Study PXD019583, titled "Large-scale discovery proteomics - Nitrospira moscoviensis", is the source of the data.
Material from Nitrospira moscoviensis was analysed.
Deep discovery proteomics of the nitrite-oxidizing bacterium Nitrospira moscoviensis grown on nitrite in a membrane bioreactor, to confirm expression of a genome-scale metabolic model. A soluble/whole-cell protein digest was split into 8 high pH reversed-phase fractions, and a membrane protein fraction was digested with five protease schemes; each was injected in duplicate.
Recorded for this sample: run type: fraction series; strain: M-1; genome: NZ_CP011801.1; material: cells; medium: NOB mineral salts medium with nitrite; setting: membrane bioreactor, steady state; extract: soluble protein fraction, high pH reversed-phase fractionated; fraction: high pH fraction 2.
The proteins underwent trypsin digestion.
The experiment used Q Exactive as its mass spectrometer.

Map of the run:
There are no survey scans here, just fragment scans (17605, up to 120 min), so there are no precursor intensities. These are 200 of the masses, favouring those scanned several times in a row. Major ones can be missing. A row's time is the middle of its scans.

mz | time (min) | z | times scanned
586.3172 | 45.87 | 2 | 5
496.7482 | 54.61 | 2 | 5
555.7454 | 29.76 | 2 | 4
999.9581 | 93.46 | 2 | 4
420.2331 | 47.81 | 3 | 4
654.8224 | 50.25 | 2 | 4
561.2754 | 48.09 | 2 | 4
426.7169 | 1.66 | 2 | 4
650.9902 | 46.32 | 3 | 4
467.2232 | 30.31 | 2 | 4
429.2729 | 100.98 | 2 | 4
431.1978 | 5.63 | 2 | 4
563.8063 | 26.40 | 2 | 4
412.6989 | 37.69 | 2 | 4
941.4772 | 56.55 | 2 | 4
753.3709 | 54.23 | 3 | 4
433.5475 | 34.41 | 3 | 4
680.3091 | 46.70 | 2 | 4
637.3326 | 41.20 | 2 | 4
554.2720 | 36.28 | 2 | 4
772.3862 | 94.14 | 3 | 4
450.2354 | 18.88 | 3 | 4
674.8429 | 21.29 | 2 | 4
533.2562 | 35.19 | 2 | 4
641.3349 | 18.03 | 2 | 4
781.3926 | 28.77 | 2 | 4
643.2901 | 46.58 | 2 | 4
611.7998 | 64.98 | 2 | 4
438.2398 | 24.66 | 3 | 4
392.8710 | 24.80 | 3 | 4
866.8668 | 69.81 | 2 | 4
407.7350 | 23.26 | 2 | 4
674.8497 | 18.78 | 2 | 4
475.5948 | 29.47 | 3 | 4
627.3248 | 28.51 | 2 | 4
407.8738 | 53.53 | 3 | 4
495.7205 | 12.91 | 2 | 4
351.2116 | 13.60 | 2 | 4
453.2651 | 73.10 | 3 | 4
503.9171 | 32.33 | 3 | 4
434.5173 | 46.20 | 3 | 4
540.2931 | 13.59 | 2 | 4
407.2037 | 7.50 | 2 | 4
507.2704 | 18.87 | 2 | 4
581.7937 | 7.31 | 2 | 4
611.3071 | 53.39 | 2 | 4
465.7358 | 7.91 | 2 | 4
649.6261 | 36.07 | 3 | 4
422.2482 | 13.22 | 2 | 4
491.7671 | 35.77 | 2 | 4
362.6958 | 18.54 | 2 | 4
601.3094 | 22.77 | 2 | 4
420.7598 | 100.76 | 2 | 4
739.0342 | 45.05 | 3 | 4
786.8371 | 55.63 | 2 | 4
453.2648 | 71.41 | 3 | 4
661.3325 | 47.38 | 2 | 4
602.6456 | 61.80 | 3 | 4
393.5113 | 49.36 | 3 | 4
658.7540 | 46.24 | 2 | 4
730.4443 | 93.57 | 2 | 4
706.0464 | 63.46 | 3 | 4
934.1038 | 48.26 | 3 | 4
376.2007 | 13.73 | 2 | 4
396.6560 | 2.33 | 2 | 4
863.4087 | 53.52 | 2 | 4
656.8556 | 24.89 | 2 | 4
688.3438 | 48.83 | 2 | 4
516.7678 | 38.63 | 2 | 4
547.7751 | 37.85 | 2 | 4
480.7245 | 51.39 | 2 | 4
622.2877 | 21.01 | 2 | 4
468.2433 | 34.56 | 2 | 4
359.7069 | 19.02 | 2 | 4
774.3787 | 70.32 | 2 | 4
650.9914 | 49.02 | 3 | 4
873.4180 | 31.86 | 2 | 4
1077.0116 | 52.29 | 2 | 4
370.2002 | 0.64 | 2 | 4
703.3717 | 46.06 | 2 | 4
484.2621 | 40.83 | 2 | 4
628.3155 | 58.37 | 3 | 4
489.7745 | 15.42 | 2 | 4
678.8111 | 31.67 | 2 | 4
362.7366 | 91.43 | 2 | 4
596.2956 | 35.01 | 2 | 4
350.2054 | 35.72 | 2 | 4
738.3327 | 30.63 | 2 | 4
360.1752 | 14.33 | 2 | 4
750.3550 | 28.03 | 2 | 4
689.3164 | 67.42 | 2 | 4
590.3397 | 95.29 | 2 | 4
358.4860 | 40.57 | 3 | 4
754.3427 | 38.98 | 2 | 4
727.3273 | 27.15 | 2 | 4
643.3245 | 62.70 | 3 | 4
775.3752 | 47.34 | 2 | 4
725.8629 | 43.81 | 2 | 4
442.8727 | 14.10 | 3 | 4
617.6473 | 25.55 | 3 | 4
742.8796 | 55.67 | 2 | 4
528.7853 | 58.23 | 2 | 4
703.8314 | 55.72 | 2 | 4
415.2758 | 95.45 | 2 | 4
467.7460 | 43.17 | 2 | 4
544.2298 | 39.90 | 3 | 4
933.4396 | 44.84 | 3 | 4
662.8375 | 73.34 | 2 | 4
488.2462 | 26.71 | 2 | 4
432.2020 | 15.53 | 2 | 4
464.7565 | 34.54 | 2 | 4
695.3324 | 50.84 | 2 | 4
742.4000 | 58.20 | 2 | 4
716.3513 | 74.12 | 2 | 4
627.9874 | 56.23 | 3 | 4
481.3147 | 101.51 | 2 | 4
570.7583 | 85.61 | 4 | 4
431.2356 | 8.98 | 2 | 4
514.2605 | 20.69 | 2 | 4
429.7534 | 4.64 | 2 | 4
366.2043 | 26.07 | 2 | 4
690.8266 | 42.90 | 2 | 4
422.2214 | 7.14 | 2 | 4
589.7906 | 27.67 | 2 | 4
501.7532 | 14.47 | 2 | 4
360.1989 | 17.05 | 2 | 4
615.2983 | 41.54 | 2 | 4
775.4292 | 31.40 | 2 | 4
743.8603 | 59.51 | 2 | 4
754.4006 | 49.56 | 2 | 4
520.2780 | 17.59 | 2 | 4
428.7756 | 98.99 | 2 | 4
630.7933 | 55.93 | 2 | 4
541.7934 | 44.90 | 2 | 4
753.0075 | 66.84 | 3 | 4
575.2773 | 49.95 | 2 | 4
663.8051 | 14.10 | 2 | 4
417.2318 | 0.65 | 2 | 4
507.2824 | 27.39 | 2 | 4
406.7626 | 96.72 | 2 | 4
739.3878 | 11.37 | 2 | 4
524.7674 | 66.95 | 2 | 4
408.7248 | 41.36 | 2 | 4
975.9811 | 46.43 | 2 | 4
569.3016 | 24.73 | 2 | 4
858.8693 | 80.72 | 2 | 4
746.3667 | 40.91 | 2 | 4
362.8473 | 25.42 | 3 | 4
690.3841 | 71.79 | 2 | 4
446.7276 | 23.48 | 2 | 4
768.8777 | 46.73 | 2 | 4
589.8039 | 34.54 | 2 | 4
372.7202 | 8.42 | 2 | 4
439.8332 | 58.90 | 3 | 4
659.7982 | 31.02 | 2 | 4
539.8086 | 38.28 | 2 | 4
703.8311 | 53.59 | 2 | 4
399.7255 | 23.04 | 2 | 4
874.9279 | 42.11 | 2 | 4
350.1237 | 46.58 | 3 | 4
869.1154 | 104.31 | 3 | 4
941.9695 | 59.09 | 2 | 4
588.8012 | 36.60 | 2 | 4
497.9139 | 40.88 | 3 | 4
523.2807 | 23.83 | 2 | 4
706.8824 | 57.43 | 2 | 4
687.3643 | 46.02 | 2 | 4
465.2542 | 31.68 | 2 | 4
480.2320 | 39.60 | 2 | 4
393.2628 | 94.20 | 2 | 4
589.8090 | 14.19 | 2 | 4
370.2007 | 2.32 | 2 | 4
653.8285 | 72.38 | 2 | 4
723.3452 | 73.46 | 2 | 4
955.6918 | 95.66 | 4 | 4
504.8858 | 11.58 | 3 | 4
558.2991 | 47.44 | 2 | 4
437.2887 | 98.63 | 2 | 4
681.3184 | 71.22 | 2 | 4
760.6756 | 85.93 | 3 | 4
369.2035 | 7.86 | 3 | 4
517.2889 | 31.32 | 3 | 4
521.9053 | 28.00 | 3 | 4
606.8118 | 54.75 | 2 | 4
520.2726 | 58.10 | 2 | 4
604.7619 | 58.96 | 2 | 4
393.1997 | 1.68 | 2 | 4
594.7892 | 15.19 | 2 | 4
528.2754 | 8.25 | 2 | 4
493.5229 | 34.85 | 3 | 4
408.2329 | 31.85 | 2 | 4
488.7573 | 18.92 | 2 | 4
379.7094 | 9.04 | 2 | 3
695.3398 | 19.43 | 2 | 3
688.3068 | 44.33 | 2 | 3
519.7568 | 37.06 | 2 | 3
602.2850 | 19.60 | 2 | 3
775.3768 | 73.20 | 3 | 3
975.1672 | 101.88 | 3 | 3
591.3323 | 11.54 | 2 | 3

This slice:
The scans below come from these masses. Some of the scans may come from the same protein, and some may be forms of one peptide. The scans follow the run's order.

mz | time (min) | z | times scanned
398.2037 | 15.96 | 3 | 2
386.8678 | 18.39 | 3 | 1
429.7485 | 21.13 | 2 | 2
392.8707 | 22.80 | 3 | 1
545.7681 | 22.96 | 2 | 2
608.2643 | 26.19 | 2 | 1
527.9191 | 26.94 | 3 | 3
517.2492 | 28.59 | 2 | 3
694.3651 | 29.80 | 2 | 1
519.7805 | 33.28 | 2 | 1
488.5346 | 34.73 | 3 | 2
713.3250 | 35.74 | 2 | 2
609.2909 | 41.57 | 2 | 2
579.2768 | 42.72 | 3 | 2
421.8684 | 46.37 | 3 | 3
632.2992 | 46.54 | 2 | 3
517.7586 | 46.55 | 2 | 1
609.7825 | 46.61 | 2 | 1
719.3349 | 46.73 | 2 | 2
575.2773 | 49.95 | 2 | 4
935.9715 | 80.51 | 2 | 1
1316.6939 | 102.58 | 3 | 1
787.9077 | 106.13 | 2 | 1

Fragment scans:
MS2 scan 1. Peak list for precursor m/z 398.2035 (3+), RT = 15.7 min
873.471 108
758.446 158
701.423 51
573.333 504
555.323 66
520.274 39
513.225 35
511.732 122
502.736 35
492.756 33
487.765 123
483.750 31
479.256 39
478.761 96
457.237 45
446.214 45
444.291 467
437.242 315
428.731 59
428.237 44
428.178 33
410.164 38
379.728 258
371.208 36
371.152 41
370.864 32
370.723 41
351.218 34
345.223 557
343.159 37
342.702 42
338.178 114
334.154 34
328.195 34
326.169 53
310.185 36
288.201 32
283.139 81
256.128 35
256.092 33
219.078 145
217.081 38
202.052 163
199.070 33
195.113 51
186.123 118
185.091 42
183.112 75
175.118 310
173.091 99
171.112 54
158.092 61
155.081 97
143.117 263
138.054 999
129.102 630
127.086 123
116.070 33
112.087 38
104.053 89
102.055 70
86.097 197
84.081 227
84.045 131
Peak annotations:
84.045,immonium E-H2O
84.081,immonium K-NH3
86.097,immonium L/I
102.055,immonium E
104.053,immonium M
112.087,immonium R-NH3
143.117,int(GL-CO)
155.081,b2-CH4SO
158.092,y1-NH3
171.112,int(GL)
175.118,y1
186.123,int(GK)
199.070,int(TN[Deamidated]-H2O)
217.081,int(TN[Deamidated])
219.078,b2
256.128,b3-CH4SO
288.201,y2
328.195,y3-NH3
342.702,y6-NH3++
345.223,y3
351.218,y6++
370.723,y7-H2O++
371.152,b4-CH4SO
379.728,y7++
428.178,b5-CH4SO
428.237,y8-H2O++
428.731,y8-NH3++
437.242,y8++
444.291,y4
478.761,y9-H2O++
479.256,y9-NH3++
487.765,y9++
555.323,y5-H2O
573.333,y5
701.423,y6
758.446,y7
873.471,y8
Possible sequences:
- AM[Oxidation]TN[Deamidated]GKEVGLR 99%
Source protein: Putative Nitrite oxidoreductase, membrane subunit (NITMOv2_3624, A0A0K2GGE5)

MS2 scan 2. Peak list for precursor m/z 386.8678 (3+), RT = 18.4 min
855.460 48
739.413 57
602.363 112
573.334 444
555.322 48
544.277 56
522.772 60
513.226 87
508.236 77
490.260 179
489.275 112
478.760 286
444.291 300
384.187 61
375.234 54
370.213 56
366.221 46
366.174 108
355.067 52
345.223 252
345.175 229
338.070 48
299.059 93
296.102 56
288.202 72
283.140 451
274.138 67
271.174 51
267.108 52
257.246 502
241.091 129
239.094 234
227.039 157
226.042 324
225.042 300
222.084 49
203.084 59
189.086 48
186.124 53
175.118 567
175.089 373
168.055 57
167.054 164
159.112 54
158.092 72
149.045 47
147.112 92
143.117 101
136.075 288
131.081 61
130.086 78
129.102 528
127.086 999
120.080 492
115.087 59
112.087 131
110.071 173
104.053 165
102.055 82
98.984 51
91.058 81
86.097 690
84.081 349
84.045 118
Relative to scan 1, this peptide measures about 34.01 Da lighter. Shared peaks include scan 1's y1, y2, y3, y4 and y5.
Peak annotations:
84.045,immonium E-H2O
84.081,immonium K-NH3
86.097,immonium L/I
102.055,immonium E
104.053,immonium M
112.087,immonium R-NH3
158.092,y1-NH3
175.089,a2
175.118,y1
203.084,b2
271.174,y2-NH3
283.140,int(N[Ammonia-loss]GK)
288.202,y2
345.223,y3
384.187,int(TN[Ammonia-loss]GK)
444.291,y4
478.760,y9++
544.277,y10++
555.322,y5-H2O
573.334,y5
855.460,y8
Possible sequences:
- AMTN[Ammonia-loss]GKEVGLR 70%
Source protein: Putative Nitrite oxidoreductase, membrane subunit (NITMOv2_3624, A0A0K2GGE5), if the peptide is right

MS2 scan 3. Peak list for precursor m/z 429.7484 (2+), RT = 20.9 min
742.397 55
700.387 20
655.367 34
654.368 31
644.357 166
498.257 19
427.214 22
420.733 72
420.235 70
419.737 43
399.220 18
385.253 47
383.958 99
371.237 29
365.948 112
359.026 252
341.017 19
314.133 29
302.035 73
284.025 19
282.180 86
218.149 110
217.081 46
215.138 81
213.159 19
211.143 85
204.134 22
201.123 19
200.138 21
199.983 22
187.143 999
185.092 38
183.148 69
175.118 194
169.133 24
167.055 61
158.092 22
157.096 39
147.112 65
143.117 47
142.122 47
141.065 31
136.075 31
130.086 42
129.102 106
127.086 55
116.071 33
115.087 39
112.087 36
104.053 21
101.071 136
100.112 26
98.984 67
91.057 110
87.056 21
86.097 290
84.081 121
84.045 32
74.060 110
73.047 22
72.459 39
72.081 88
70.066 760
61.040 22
Peak annotations:
70.066,immonium P
74.060,a1
84.045,immonium E-H2O
84.081,immonium K-NH3
86.097,immonium L/I
129.102,y1-H2O
130.086,y1-NH3
147.112,y1
183.148,int(PL-CO)
187.143,a2
200.138,y2-H2O
201.123,y2-NH3
211.143,int(PL)
215.138,b2
217.081,int(SE)
218.149,y2
282.180,int(PLA)
314.133,int(SEP)
644.357,y6
Possible sequences:
- TISEPLAK 80%
Source protein: Type IV pilus biogenesis protein PilC (pilC, A0A0K2G7Z0), if the peptide is right

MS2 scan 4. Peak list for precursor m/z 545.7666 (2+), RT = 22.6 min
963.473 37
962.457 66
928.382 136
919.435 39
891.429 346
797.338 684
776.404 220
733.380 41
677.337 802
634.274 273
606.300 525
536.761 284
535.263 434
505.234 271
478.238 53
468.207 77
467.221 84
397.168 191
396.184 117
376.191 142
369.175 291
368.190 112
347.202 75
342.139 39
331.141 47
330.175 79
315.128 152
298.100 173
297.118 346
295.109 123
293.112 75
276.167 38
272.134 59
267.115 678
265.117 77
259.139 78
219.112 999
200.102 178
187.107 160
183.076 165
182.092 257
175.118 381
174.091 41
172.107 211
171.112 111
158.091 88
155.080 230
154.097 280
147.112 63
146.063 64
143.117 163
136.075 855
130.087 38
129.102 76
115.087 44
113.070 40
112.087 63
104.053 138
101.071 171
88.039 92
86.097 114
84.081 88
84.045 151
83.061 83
Peak annotations:
84.045,immonium Q-NH3
88.039,immonium D
101.071,a1
104.053,immonium M
112.087,immonium R-NH3
143.117,int(VA-CO)
158.091,y1-NH3
171.112,int(VA)
172.107,a2
175.118,y1
182.092,b2-H2O
183.076,b2-NH3
200.102,b2
259.139,y2-NH3
276.167,y2
297.118,b3-H2O
298.100,b3-NH3
315.128,b3
330.175,y3-NH3
331.141,int(AAGM)
347.202,y3
396.184,b4-H2O
397.168,b4-NH3
467.221,b5-H2O
468.207,b5-NH3
478.238,y4
535.263,y5
536.761,p-H2O++
606.300,y6
677.337,y7
776.404,y8
891.429,y9
Possible sequences:
- QADVAAGMATR 99%
Source protein: Lipoprotein (NITMOv2_1444, A0A0K2GA76)
Apparently also in the isolation window: YMYEESNR [z=2] - b2 295.109, y3 376.191, y4 505.234, y5 634.274, y6 797.338, y7 928.382

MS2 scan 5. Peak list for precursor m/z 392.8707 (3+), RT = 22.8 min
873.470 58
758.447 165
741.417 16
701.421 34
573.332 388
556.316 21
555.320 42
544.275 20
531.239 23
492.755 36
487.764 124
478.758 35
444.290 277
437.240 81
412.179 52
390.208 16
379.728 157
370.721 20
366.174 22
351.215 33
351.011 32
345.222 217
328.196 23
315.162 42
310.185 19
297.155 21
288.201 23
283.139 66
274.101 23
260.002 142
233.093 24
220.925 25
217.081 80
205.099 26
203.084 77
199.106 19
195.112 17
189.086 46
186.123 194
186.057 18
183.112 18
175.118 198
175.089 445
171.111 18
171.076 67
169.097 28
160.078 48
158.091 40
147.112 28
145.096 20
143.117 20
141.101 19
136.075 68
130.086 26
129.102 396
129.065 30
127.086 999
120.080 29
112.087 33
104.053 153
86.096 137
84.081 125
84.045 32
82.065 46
Compared with scan 1, this peptide measures about 16.00 Da lighter. The peaks in common include that scan's y5, y6, y6++, y7, y7++, y8, y8++ and y9++. Moved by the same mass: that scan's b2 to 203.084.
Peak annotations:
84.045,immonium E-H2O
84.081,immonium K-NH3
86.096,immonium L/I
104.053,immonium M
112.087,immonium R-NH3
143.117,int(GL-CO)
158.091,y1-NH3
171.111,int(GL)
175.089,a2
175.118,y1
186.123,int(GK)
189.086,int(TN[Deamidated]-CO)
203.084,b2
205.099,int(MT-CO)
217.081,int(TN[Deamidated])
233.093,int(MT)
274.101,int(TN[Deamidated]G)
288.201,y2
297.155,int(GKE-H2O)
315.162,int(GKE)
328.196,y3-NH3
345.222,y3
351.215,y6++
370.721,y7-H2O++
379.728,y7++
437.240,y8++
444.290,y4
478.758,y9-H2O++
487.764,y9++
544.275,y10-H2O++
555.320,y5-H2O
573.332,y5
701.421,y6
741.417,y7-NH3
758.447,y7
873.470,y8
Possible sequences:
- AMTN[Deamidated]GKEVGLR 99%
Source protein: Putative Nitrite oxidoreductase, membrane subunit (NITMOv2_3624, A0A0K2GGE5)

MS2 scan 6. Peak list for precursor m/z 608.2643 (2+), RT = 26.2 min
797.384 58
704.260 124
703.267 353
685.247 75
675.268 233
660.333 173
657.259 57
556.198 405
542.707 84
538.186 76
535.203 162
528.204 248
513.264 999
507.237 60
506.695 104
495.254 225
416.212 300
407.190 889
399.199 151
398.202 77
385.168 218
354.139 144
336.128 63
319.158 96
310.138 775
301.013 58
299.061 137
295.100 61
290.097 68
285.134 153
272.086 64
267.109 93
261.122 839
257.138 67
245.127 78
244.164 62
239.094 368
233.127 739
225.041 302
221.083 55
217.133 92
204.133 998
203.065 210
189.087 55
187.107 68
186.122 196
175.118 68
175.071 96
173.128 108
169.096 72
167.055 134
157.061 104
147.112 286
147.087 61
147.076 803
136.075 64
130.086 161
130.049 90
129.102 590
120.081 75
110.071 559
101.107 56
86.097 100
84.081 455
Peak annotations:
84.081,immonium K-NH3
101.107,immonium K
110.071,immonium H
120.081,immonium F
129.102,y1-H2O
130.086,y1-NH3
147.112,y1
175.071,a2
186.122,y2-H2O
187.107,y2-NH3
203.065,b2
204.133,y2
257.138,y5++
272.086,b3-H2O
290.097,b3
310.138,int(PPD)
319.158,y3
336.128,int(SEH-H2O)
354.139,int(SEH)
398.202,y4-H2O
399.199,y7++
416.212,y4
495.254,y5-H2O
507.237,y9++
513.264,y5
528.204,a5
538.186,b5-H2O
556.198,b5
660.333,y6
675.268,a6
685.247,b6-H2O
703.267,b6
797.384,y7
Possible sequences:
- SDSEHFPPDGK 99%
Source protein: Exo-alpha-sialidase (NITMOv2_0447, A0A0K2G7E8)

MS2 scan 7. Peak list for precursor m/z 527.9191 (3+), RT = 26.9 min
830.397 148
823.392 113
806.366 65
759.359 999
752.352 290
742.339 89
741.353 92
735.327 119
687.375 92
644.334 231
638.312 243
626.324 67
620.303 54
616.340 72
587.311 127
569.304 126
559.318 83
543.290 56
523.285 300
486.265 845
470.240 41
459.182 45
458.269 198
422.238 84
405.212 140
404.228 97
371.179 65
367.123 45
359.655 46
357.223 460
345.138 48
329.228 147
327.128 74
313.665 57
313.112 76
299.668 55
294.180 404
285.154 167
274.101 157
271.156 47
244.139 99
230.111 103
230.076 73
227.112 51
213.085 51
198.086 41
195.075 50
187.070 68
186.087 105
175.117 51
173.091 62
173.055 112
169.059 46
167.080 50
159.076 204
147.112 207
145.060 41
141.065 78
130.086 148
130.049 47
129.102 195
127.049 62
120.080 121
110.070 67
Peak annotations:
120.080,immonium F
129.102,y1-H2O
130.086,y1-NH3
141.065,int(TG-H2O)
145.060,int(GD-CO)
147.112,y1
159.076,int(TG)
173.055,int(GD)
186.087,int(AN)
187.070,int(DA)
227.112,b2-NH3
230.076,int(ND)
230.111,int(TQ)
244.139,b2
274.101,int(TGD)
285.154,b5-H2O++
294.180,y2
313.665,b6-H2O++
327.128,int(DTQ-H2O)
329.228,a3
345.138,int(DTQ)
357.223,b3
371.179,b7-H2O++
404.228,y3-H2O
405.212,y3-NH3
422.238,y3
458.269,a4
459.182,int(NDTQ)
486.265,b4
523.285,y4
559.318,a5
569.304,b5-H2O
587.311,b5
616.340,a6
620.303,y5-H2O
626.324,b6-H2O
638.312,y5
644.334,b6
735.327,y6-NH3
741.353,b7-H2O
742.339,b7-NH3
752.352,y6
759.359,b7
806.366,y7-NH3
823.392,y7
830.397,b8
Possible sequences:
- RSLETGDANDTQFK 99%
Source protein: Putative Nitrite oxidoreductase, membrane subunit (NITMOv2_3624, A0A0K2GGE5)

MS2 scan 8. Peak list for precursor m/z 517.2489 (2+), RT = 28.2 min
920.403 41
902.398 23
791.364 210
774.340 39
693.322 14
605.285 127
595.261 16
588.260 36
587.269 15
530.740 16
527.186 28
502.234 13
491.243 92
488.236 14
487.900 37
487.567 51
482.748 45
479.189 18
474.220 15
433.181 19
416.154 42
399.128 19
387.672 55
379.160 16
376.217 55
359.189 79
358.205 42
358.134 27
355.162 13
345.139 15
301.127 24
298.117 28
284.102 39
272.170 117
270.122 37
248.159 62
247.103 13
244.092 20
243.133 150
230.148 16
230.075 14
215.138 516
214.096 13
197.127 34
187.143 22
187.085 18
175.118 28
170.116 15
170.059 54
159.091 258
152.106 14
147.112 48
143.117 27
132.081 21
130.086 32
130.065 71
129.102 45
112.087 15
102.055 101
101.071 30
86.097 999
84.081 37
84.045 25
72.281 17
Peak annotations:
84.045,immonium E-H2O
84.081,immonium K-NH3
86.097,immonium L/I
101.071,immonium Q
102.055,immonium E
129.102,y1-H2O
130.086,y1-NH3
147.112,y1
159.091,immonium W
215.138,a2
230.075,int(ND)
230.148,y2-H2O
243.133,b2
244.092,int(DQ)
248.159,y2
301.127,int(WN)
345.139,int(DQT)
358.134,int(NDQ)
358.205,y3-H2O
359.189,y3-NH3
376.217,y3
387.672,y6-NH3++
416.154,int(WND)
474.220,y4-NH3
491.243,y4
587.269,y5-H2O
588.260,y5-NH3
605.285,y5
774.340,y6-NH3
791.364,y6
902.398,y7-H2O
920.403,y7
Possible sequences:
- LEWNDQTK 99%
Source protein: Putative Nitrite oxidoreductase, membrane subunit (NITMOv2_3624, A0A0K2GGE5)

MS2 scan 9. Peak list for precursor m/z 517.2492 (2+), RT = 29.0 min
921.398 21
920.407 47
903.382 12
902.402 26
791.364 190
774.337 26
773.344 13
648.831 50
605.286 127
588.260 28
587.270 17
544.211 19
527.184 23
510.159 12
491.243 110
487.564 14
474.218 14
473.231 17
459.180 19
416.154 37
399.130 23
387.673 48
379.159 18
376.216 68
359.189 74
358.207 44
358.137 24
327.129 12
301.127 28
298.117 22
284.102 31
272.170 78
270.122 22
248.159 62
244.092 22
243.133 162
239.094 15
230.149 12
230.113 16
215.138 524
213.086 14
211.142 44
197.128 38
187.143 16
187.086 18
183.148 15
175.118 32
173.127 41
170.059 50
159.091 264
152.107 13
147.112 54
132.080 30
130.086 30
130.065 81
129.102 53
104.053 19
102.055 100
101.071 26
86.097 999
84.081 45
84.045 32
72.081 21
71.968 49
Same precursor as scan 8. Recurring here: that scan's b2, y1, y2, y3, y4, y5, y6 and y7.
Peak annotations:
84.045,immonium E-H2O
84.081,immonium K-NH3
86.097,immonium L/I
101.071,immonium Q
102.055,immonium E
129.102,y1-H2O
130.086,y1-NH3
147.112,y1
159.091,immonium W
215.138,a2
230.113,int(QT)
230.149,y2-H2O
243.133,b2
244.092,int(DQ)
248.159,y2
301.127,int(WN)
358.137,int(NDQ)
358.207,y3-H2O
359.189,y3-NH3
376.216,y3
387.673,y6-NH3++
416.154,int(WND)
459.180,int(NDQT)
473.231,y4-H2O
474.218,y4-NH3
491.243,y4
544.211,int(WNDQ)
587.270,y5-H2O
588.260,y5-NH3
605.286,y5
774.337,y6-NH3
791.364,y6
902.402,y7-H2O
903.382,y7-NH3
920.407,y7
Possible sequences:
- LEWNDQTK 99%
Source protein: Putative Nitrite oxidoreductase, membrane subunit (NITMOv2_3624, A0A0K2GGE5)

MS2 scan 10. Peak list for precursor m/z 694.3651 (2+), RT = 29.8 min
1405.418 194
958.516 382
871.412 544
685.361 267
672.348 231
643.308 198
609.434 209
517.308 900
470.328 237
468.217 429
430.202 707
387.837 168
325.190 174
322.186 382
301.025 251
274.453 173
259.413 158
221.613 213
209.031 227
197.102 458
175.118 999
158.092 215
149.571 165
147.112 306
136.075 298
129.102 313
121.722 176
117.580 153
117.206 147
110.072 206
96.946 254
Peak annotations:
158.092,y1-NH3
175.118,y1
197.102,b2-NH3
430.202,b4
517.308,y4
643.308,b7
685.361,p-H2O++
871.412,b9
958.516,y9
Possible sequences:
- GRTDAAALDQTIR 90%
Source protein: Response regulatory domain-containing protein (NITMOv2_2694, A0A0K2GDS0)

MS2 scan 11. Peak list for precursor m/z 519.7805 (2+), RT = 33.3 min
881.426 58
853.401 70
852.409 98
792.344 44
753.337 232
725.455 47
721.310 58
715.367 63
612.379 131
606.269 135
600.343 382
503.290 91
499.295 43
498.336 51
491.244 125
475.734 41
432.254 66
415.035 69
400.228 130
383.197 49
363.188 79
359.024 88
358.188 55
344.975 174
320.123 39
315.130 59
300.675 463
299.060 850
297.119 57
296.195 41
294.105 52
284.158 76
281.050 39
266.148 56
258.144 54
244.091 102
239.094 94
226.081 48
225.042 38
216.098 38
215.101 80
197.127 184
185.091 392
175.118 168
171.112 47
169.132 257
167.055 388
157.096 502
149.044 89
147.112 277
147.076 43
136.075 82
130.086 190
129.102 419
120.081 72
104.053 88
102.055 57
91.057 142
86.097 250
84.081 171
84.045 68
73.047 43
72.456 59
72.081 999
Peak annotations:
72.081,immonium V
84.045,a1
84.081,immonium K-NH3
86.097,immonium L/I
102.055,immonium E
175.118,y1
197.127,a2
296.195,a3
300.675,y5++
358.188,y6++
432.254,y3
503.290,y4
600.343,y5
715.367,y6
Possible sequences:
- [Gln->pyro-Glu]-QLVDPAKER 99%
Source protein: Leucine--tRNA ligase (leuS, A0A0K2GJ43)
Apparently also in the isolation window: ENAILVPQR [z=2] - b2 244.091, b3 315.130, y3 400.228, y4 499.295, y5 612.379

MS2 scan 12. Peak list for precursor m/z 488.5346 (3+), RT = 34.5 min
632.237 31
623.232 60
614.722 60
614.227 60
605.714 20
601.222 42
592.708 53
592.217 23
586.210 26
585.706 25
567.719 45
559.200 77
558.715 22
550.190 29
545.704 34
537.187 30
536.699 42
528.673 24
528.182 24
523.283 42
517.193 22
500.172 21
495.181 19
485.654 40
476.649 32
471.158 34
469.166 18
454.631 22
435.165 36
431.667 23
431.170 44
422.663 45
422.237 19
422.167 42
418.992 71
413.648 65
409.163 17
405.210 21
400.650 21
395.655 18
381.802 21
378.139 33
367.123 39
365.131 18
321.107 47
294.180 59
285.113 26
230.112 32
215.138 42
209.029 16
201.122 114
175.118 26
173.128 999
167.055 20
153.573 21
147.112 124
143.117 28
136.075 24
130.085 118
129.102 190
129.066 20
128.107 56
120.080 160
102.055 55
Compared with scan 7, the neutral mass is about 118.15 Da lighter. Shared peaks include that scan's y1, y2, y3 and y4.
Peak annotations:
102.055,immonium E
120.080,immonium F
129.102,y1-H2O
130.085,y1-NH3
147.112,y1
173.128,a2
201.122,b2
230.112,int(TQ)
294.180,y2
395.655,y6++
405.210,y3-NH3
422.167,y7-H2O++
422.237,y3
422.663,y7-NH3++
431.170,y7++
517.193,y9++
523.283,y4
558.715,y10-H2O++
559.200,y10-NH3++
567.719,y10++
623.232,y11-H2O++
632.237,y11++
Possible sequences:
- SLETGDANDTQFK + a calcium ion in place of two protons (+37.947 Da) (site open) 90%
Source protein: Putative Nitrite oxidoreductase, membrane subunit (NITMOv2_3624, A0A0K2GGE5)

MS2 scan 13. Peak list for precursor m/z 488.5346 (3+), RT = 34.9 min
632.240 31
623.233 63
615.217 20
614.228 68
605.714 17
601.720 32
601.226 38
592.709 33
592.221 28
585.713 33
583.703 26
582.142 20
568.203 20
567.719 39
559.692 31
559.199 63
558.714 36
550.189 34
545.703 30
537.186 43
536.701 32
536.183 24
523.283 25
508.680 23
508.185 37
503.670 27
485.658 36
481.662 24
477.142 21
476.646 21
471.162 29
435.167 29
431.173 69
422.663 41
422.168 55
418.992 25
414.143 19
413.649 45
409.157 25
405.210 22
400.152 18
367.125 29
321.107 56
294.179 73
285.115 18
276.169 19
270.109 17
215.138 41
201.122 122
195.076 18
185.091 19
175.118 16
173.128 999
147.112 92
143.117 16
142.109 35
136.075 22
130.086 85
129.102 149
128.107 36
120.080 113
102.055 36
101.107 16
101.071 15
Peak annotations:
101.071,immonium Q
101.107,immonium K
102.055,immonium E
120.080,immonium F
129.102,y1-H2O
130.086,y1-NH3
147.112,y1
173.128,a2
201.122,b2
276.169,y2-H2O
294.179,y2
405.210,y3-NH3
508.185,y9-H2O++
508.680,y9-NH3++
523.283,y4
558.714,y10-H2O++
567.719,y10++
623.233,y11-H2O++
632.240,y11++
Possible sequences:
- SLETGDANDTQFK and a calcium ion in place of two protons (+37.947 Da), position not fixed by the fragments 40%
Source protein: Putative Nitrite oxidoreductase, membrane subunit (NITMOv2_3624, A0A0K2GGE5), if the peptide is right

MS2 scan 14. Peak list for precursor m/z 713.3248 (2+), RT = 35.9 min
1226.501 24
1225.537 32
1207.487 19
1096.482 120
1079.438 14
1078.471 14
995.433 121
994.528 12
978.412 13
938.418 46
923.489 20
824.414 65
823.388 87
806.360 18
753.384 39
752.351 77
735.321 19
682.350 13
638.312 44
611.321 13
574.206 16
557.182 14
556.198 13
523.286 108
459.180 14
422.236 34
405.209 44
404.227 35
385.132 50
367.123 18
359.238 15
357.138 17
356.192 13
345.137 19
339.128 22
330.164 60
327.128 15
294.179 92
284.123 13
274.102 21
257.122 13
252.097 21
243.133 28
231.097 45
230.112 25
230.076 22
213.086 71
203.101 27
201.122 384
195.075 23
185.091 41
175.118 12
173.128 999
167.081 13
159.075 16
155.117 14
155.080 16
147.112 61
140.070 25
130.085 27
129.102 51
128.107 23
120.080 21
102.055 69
Against scan 12, this peptide measures about 37.95 Da lighter. Recurring here: that scan's b2, y1, y2, y3 and y4.
Peak annotations:
102.055,immonium E
120.080,immonium F
129.102,y1-H2O
130.085,y1-NH3
147.112,y1
159.075,int(TG)
173.128,a2
201.122,b2
203.101,int(ET-CO)
213.086,int(ET-H2O)
230.076,int(ND)
230.112,int(TQ)
231.097,int(ET)
243.133,int(LE)
274.102,int(TGD)
294.179,y2
327.128,int(DTQ-H2O)
330.164,b3
345.137,int(DTQ)
404.227,y3-H2O
405.209,y3-NH3
422.236,y3
459.180,int(NDTQ)
523.286,y4
638.312,y5
735.321,y6-NH3
752.351,y6
806.360,y7-NH3
823.388,y7
938.418,y8
978.412,y9-NH3
995.433,y9
1078.471,y10-H2O
1096.482,y10
1225.537,y11
Possible sequences:
- SLETGDANDTQFK 99%
Source protein: Putative Nitrite oxidoreductase, membrane subunit (NITMOv2_3624, A0A0K2GGE5)

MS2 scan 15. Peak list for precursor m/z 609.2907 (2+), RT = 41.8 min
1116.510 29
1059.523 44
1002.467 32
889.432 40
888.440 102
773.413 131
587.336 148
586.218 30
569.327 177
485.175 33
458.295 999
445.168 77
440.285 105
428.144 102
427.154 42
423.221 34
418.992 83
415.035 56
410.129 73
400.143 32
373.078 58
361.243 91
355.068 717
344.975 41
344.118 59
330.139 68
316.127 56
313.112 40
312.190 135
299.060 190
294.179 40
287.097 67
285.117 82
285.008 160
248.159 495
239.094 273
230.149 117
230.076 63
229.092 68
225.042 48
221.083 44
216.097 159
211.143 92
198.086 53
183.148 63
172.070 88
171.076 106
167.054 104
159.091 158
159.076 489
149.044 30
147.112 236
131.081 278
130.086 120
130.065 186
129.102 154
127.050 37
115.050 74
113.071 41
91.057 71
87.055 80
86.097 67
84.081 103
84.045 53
Peak annotations:
84.045,immonium E-H2O
84.081,immonium K-NH3
86.097,immonium L/I
87.055,immonium N
115.050,int(GG)
129.102,y1-H2O
130.086,y1-NH3
131.081,a2
147.112,y1
159.076,b2
159.091,immonium W
172.070,int(GN)
183.148,int(PL-CO)
198.086,b3-H2O
211.143,int(PL)
216.097,b3
229.092,int(GGN)
230.076,int(ND)
230.149,y2-H2O
248.159,y2
287.097,int(GND)
294.179,int(PLT-H2O)
312.190,int(PLT)
313.112,b4-NH3
316.127,int(WE)
330.139,b4
344.118,int(GGND)
361.243,y3
427.154,b5-H2O
440.285,y4-H2O
445.168,b5
458.295,y4
569.327,y5-H2O
587.336,y5
773.413,y6
888.440,y7
Possible sequences:
- TGGNDWEPLTK 99%
Source protein: Exo-alpha-sialidase (NITMOv2_0447, A0A0K2G7E8)

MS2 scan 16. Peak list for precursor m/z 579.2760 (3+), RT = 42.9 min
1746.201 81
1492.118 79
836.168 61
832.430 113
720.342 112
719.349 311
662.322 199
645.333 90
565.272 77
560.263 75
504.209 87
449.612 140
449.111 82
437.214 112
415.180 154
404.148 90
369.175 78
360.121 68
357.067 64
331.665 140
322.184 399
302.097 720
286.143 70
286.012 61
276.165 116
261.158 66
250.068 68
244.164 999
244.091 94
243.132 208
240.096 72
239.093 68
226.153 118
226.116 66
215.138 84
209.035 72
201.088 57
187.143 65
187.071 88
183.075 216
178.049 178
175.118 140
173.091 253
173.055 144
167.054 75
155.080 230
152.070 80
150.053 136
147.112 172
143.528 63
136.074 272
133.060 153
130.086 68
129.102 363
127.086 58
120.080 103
Peak annotations:
120.080,immonium F
175.118,y1
244.091,b2
322.184,y2
331.665,y5++
437.214,y3
565.272,y4
662.322,y5
719.349,y6
832.430,y7
Possible sequences:
- DQTKNDTTIGPQDFR 99%
Source protein: Putative Nitrite oxidoreductase, membrane subunit (NITMOv2_3624, A0A0K2GGE5)

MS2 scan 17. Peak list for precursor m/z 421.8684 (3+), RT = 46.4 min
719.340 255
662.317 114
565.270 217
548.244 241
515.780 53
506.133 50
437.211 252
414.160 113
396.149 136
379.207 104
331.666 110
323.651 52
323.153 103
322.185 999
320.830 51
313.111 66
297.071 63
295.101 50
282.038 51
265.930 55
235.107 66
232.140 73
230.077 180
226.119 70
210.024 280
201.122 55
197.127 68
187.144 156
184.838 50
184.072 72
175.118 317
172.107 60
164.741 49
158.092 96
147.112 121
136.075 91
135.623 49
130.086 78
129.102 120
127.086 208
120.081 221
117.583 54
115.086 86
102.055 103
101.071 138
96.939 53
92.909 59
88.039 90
Relative to scan 16, the neutral mass is about 472.22 Da lighter. Shared peaks include that scan's y1, y2, y3, y4, y5, y5++ and y6.
Peak annotations:
88.039,immonium D
101.071,immonium Q
120.081,immonium F
158.092,y1-NH3
175.118,y1
226.119,int(PQ)
230.077,b2
313.111,b3-H2O
322.185,y2
323.153,y5-NH3++
331.666,y5++
414.160,b4-H2O
437.211,y3
548.244,y4-NH3
565.270,y4
662.317,y5
719.340,y6
Possible sequences:
- NDTTIGPQDFR 99%
Source protein: Putative Nitrite oxidoreductase, membrane subunit (NITMOv2_3624, A0A0K2GGE5)

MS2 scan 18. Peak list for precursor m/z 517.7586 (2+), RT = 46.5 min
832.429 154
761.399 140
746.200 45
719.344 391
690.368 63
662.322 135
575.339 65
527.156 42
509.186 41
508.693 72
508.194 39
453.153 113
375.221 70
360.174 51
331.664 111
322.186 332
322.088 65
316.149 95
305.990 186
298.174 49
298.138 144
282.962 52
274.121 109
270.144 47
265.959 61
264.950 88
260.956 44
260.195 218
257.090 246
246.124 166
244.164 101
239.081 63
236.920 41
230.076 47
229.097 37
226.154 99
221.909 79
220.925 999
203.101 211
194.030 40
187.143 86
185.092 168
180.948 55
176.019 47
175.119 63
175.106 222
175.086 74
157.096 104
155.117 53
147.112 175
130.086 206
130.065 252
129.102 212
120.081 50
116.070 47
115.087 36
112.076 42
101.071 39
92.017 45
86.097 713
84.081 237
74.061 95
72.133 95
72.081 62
Compared with scan 17, this peptide measures about 229.08 Da lighter. The peaks in common include scan 17's y1, y2, y5, y5++ and y6.
Peak annotations:
74.061,a1
86.097,immonium L/I
101.071,immonium Q
120.081,immonium F
175.106,a2
175.119,y1
185.092,b2-H2O
203.101,b2
298.174,b3-H2O
322.186,y2
331.664,y5++
360.174,y6++
662.322,y5
719.344,y6
832.429,y7
Possible sequences:
- TTIGPQDFR 90%
Source protein: Putative Nitrite oxidoreductase, membrane subunit (NITMOv2_3624, A0A0K2GGE5)

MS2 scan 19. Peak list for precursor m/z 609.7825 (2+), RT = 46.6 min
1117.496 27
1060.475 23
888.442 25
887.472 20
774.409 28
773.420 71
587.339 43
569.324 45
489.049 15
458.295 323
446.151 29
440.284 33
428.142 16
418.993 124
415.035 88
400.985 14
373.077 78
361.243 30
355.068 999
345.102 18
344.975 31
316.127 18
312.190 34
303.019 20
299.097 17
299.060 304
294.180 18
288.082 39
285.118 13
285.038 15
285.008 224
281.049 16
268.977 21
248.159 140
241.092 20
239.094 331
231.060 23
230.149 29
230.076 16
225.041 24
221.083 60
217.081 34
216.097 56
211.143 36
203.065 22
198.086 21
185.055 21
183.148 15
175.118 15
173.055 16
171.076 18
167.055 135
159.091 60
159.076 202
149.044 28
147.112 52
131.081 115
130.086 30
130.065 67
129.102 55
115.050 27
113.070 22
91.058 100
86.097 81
Compared with scan 15, this peptide measures about 0.98 Da heavier. Recurring here: scan 15's b3, y1, y2, y3, y4, y5, y6 and y7. Shifted by that mass: that scan's b5 to 446.151.
Peak annotations:
86.097,immonium L/I
129.102,y1-H2O
130.086,y1-NH3
131.081,a2
147.112,y1
159.076,b2
159.091,immonium W
198.086,b3-H2O
216.097,b3
230.076,int(GGN[Deamidated])
230.149,y2-H2O
248.159,y2
288.082,int(GN[Deamidated]D)
294.180,int(PLT-H2O)
312.190,int(PLT)
345.102,int(GGN[Deamidated]D)
361.243,y3
428.142,b5-H2O
440.284,y4-H2O
446.151,b5
458.295,y4
569.324,y5-H2O
587.339,y5
773.420,y6
888.442,y7
1060.475,y9
1117.496,y10
Possible sequences:
- TGGN[Deamidated]DWEPLTK 98%
Source protein: Exo-alpha-sialidase (NITMOv2_0447, A0A0K2G7E8)

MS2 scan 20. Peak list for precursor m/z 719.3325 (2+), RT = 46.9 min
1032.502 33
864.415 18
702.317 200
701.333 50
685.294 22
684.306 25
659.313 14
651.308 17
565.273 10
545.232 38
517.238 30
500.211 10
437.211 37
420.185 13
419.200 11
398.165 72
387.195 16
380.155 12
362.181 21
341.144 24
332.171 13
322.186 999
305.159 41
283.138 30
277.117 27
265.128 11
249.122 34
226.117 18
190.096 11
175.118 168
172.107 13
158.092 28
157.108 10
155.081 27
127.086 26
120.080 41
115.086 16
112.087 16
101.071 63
Peak annotations:
112.087,immonium R-NH3
120.080,immonium F
157.108,y1-H2O
158.092,y1-NH3
175.118,y1
249.122,a2
277.117,b2
387.195,y3
651.308,y5
864.415,y8
1032.502,y10
Possible sequences:
- FEEPAGGVTYPDR 99%
Source protein: Putative Nitrite oxidoreductase, membrane subunit (NITMOv2_3624, A0A0K2GGE5)

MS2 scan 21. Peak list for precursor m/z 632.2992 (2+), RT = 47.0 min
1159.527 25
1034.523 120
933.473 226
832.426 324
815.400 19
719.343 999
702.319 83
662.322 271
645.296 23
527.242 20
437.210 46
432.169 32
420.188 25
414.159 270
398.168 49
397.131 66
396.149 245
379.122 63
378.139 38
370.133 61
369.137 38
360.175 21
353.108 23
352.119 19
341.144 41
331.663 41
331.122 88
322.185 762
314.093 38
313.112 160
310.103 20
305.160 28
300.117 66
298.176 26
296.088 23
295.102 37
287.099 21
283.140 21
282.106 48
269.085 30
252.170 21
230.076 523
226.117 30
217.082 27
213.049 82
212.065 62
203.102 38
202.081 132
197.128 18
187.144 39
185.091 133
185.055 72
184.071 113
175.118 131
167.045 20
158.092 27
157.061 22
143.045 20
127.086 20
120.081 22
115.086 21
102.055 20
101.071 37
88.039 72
The same neutral mass as scan 17, at another charge. The peaks in common include scan 17's b2, y1, y2, y3, y5, y5++ and y6.
Peak annotations:
88.039,immonium D
101.071,immonium Q
120.081,immonium F
158.092,y1-NH3
175.118,y1
185.091,int(TT-H2O)
202.081,a2
203.102,int(TT)
212.065,b2-H2O
213.049,b2-NH3
217.082,int(DT)
226.117,int(PQ)
230.076,b2
283.140,int(GPQ)
305.160,y2-NH3
313.112,b3-H2O
314.093,b3-NH3
322.185,y2
331.122,b3
331.663,y5++
341.144,int(PQD)
360.175,y6++
398.168,int(GPQD)
414.159,b4-H2O
420.188,y3-NH3
432.169,b4
437.210,y3
527.242,b5-H2O
645.296,y5-NH3
662.322,y5
702.319,y6-NH3
719.343,y6
815.400,y7-NH3
832.426,y7
933.473,y8
1034.523,y9
Possible sequences:
- NDTTIGPQDFR 99%
Source protein: Putative Nitrite oxidoreductase, membrane subunit (NITMOv2_3624, A0A0K2GGE5)

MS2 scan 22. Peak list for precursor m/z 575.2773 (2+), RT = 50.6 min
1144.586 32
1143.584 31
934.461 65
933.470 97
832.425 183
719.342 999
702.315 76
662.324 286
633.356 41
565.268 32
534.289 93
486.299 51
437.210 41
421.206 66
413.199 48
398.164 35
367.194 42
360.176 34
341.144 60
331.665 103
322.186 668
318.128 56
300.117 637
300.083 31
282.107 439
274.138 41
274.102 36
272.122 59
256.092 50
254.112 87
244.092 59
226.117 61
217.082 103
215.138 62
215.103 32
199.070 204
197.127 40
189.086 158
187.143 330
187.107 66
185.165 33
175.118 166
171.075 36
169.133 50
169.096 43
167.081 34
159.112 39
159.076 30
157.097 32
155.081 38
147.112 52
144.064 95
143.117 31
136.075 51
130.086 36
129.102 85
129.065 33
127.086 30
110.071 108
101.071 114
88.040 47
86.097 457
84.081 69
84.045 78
Against scan 17, the neutral mass is about 114.04 Da lighter. Shared peaks include that scan's y1, y2, y3, y4, y5, y5++ and y6.
Peak annotations:
84.045,immonium Q-NH3
86.097,immonium L/I
88.040,a1
101.071,immonium Q
127.086,int(GP-CO)
155.081,int(GP)
175.118,y1
187.143,int(TI-CO)
189.086,a2
197.127,int(TI-H2O)
199.070,b2-H2O
215.138,int(TI)
217.082,b2
226.117,int(PQ)
244.092,int(QD)
300.117,b3-H2O
318.128,b3
322.186,y2
331.665,y5++
341.144,int(PQD)
360.176,y6++
398.164,int(GPQD)
413.199,b4-H2O
437.210,y3
565.268,y4
662.324,y5
702.315,y6-NH3
719.342,y6
832.425,y7
933.470,y8
Possible sequences:
- DTTIGPQDFR 99%
Source protein: Putative Nitrite oxidoreductase, membrane subunit (NITMOv2_3624, A0A0K2GGE5)

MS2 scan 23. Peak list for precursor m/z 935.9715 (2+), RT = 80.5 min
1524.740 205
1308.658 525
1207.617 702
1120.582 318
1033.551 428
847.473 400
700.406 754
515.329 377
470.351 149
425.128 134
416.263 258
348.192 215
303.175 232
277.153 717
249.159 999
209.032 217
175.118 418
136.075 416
Peak annotations:
136.075,immonium Y
175.118,y1
249.159,a2
277.153,b2
303.175,y2
348.192,b3
416.263,y3
515.329,y4
700.406,y6
847.473,y7
1033.551,y8
1120.582,y9
1207.617,y10
1308.658,y11
Possible sequences:
- LYASQTSSWFGQVIQR 99%
Source protein: Exo-alpha-sialidase (NITMOv2_0447, A0A0K2G7E8)

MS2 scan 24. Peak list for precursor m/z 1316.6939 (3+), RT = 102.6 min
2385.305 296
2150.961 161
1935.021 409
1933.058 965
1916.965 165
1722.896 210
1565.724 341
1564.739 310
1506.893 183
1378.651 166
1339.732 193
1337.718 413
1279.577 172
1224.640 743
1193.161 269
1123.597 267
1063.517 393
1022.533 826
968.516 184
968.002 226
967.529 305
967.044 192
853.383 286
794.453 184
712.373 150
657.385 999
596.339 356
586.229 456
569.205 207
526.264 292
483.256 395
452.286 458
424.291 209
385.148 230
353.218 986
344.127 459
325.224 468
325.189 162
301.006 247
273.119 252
Peak annotations:
273.119,int(SGQ)
325.189,int(NPI)
344.127,int(PMD)
353.218,int(VPGV)
452.286,int(PGVVV)
483.256,int(PLSGQ)
526.264,int(PIWE)
586.229,int(PMDGAN)
596.339,int(PLSGQL)
657.385,y6
794.453,y7
853.383,b9
967.044,y18++
1022.533,y9
1063.517,b11
1123.597,y10
1224.640,y11
1337.718,y12
1378.651,b13
1564.739,b15
1722.896,y16
1916.965,b19
1933.058,y18
Possible sequences:
- GPIPMDGANPIWESVPGVVVPLSGQLITTPMHPNISVK 90%
Source protein: Putative Nitrite oxidoreductase, membrane subunit (NITMOv2_3624, A0A0K2GGE5)

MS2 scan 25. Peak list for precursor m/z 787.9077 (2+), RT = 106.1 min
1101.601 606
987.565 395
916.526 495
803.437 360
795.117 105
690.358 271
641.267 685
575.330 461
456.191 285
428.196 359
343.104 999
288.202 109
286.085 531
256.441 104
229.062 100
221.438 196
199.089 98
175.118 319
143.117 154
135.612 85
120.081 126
Peak annotations: no ion series assigned
Possible sequences: unassigned

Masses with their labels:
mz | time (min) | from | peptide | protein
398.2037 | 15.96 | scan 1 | AM[Oxidation]TN[Deamidated]GKEVGLR | Putative Nitrite oxidoreductase, membrane subunit (A0A0K2GGE5)
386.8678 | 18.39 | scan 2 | AMTN[Ammonia-loss]GKEVGLR (uncertain) | Putative Nitrite oxidoreductase, membrane subunit (A0A0K2GGE5), if the peptide is right
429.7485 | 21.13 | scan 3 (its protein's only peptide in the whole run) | TISEPLAK (uncertain) | pilC, if the peptide is right (rests on one peptide)
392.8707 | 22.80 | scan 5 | AMTN[Deamidated]GKEVGLR | Putative Nitrite oxidoreductase, membrane subunit (A0A0K2GGE5)
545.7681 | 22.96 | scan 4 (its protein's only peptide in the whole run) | QADVAAGMATR | Lipoprotein (A0A0K2GA76) (rests on one peptide)
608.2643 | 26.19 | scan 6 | SDSEHFPPDGK | Exo-alpha-sialidase (A0A0K2G7E8)
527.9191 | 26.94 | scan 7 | RSLETGDANDTQFK | Putative Nitrite oxidoreductase, membrane subunit (A0A0K2GGE5)
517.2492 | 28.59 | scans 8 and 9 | LEWNDQTK | Putative Nitrite oxidoreductase, membrane subunit (A0A0K2GGE5)
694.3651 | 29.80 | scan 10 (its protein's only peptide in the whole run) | GRTDAAALDQTIR | Response regulatory domain-containing protein (A0A0K2GDS0) (rests on one peptide)
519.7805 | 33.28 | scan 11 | [Gln->pyro-Glu]-QLVDPAKER | leuS
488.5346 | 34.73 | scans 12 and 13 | SLETGDANDTQFK and a calcium ion in place of two protons (+37.947 Da), position not fixed by the fragments | Putative Nitrite oxidoreductase, membrane subunit (A0A0K2GGE5)
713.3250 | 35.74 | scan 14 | SLETGDANDTQFK | Putative Nitrite oxidoreductase, membrane subunit (A0A0K2GGE5)
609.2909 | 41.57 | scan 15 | TGGNDWEPLTK | Exo-alpha-sialidase (A0A0K2G7E8)
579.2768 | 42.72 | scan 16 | DQTKNDTTIGPQDFR | Putative Nitrite oxidoreductase, membrane subunit (A0A0K2GGE5)
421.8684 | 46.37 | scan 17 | NDTTIGPQDFR | Putative Nitrite oxidoreductase, membrane subunit (A0A0K2GGE5)
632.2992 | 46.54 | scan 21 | NDTTIGPQDFR | Putative Nitrite oxidoreductase, membrane subunit (A0A0K2GGE5)
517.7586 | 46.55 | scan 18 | TTIGPQDFR | Putative Nitrite oxidoreductase, membrane subunit (A0A0K2GGE5)
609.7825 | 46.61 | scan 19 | TGGN[Deamidated]DWEPLTK | Exo-alpha-sialidase (A0A0K2G7E8)
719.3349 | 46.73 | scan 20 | FEEPAGGVTYPDR | Putative Nitrite oxidoreductase, membrane subunit (A0A0K2GGE5)
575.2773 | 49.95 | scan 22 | DTTIGPQDFR | Putative Nitrite oxidoreductase, membrane subunit (A0A0K2GGE5)
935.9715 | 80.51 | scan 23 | LYASQTSSWFGQVIQR | Exo-alpha-sialidase (A0A0K2G7E8)
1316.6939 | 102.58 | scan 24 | GPIPMDGANPIWESVPGVVVPLSGQLITTPMHPNISVK | Putative Nitrite oxidoreductase, membrane subunit (A0A0K2GGE5)
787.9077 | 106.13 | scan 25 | unknown | -

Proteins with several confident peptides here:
- Scans 1, 5, 7, 8, 9, 12, 14, 16, 17, 18, 20, 21, 22 and 24: 10 peptides of Putative Nitrite oxidoreductase, membrane subunit (NITMOv2_3624, A0A0K2GGE5). These scans cover residues 48-85, 91-120, 183-195 and 270-283 of its 316 residues. Scans 2 and 13 may belong here too.
- Scans 6, 15, 19 and 23: 3 peptides of Exo-alpha-sialidase (NITMOv2_0447, A0A0K2G7E8). These scans cover residues 51-66, 302-312 and 320-330 of its 393 residues.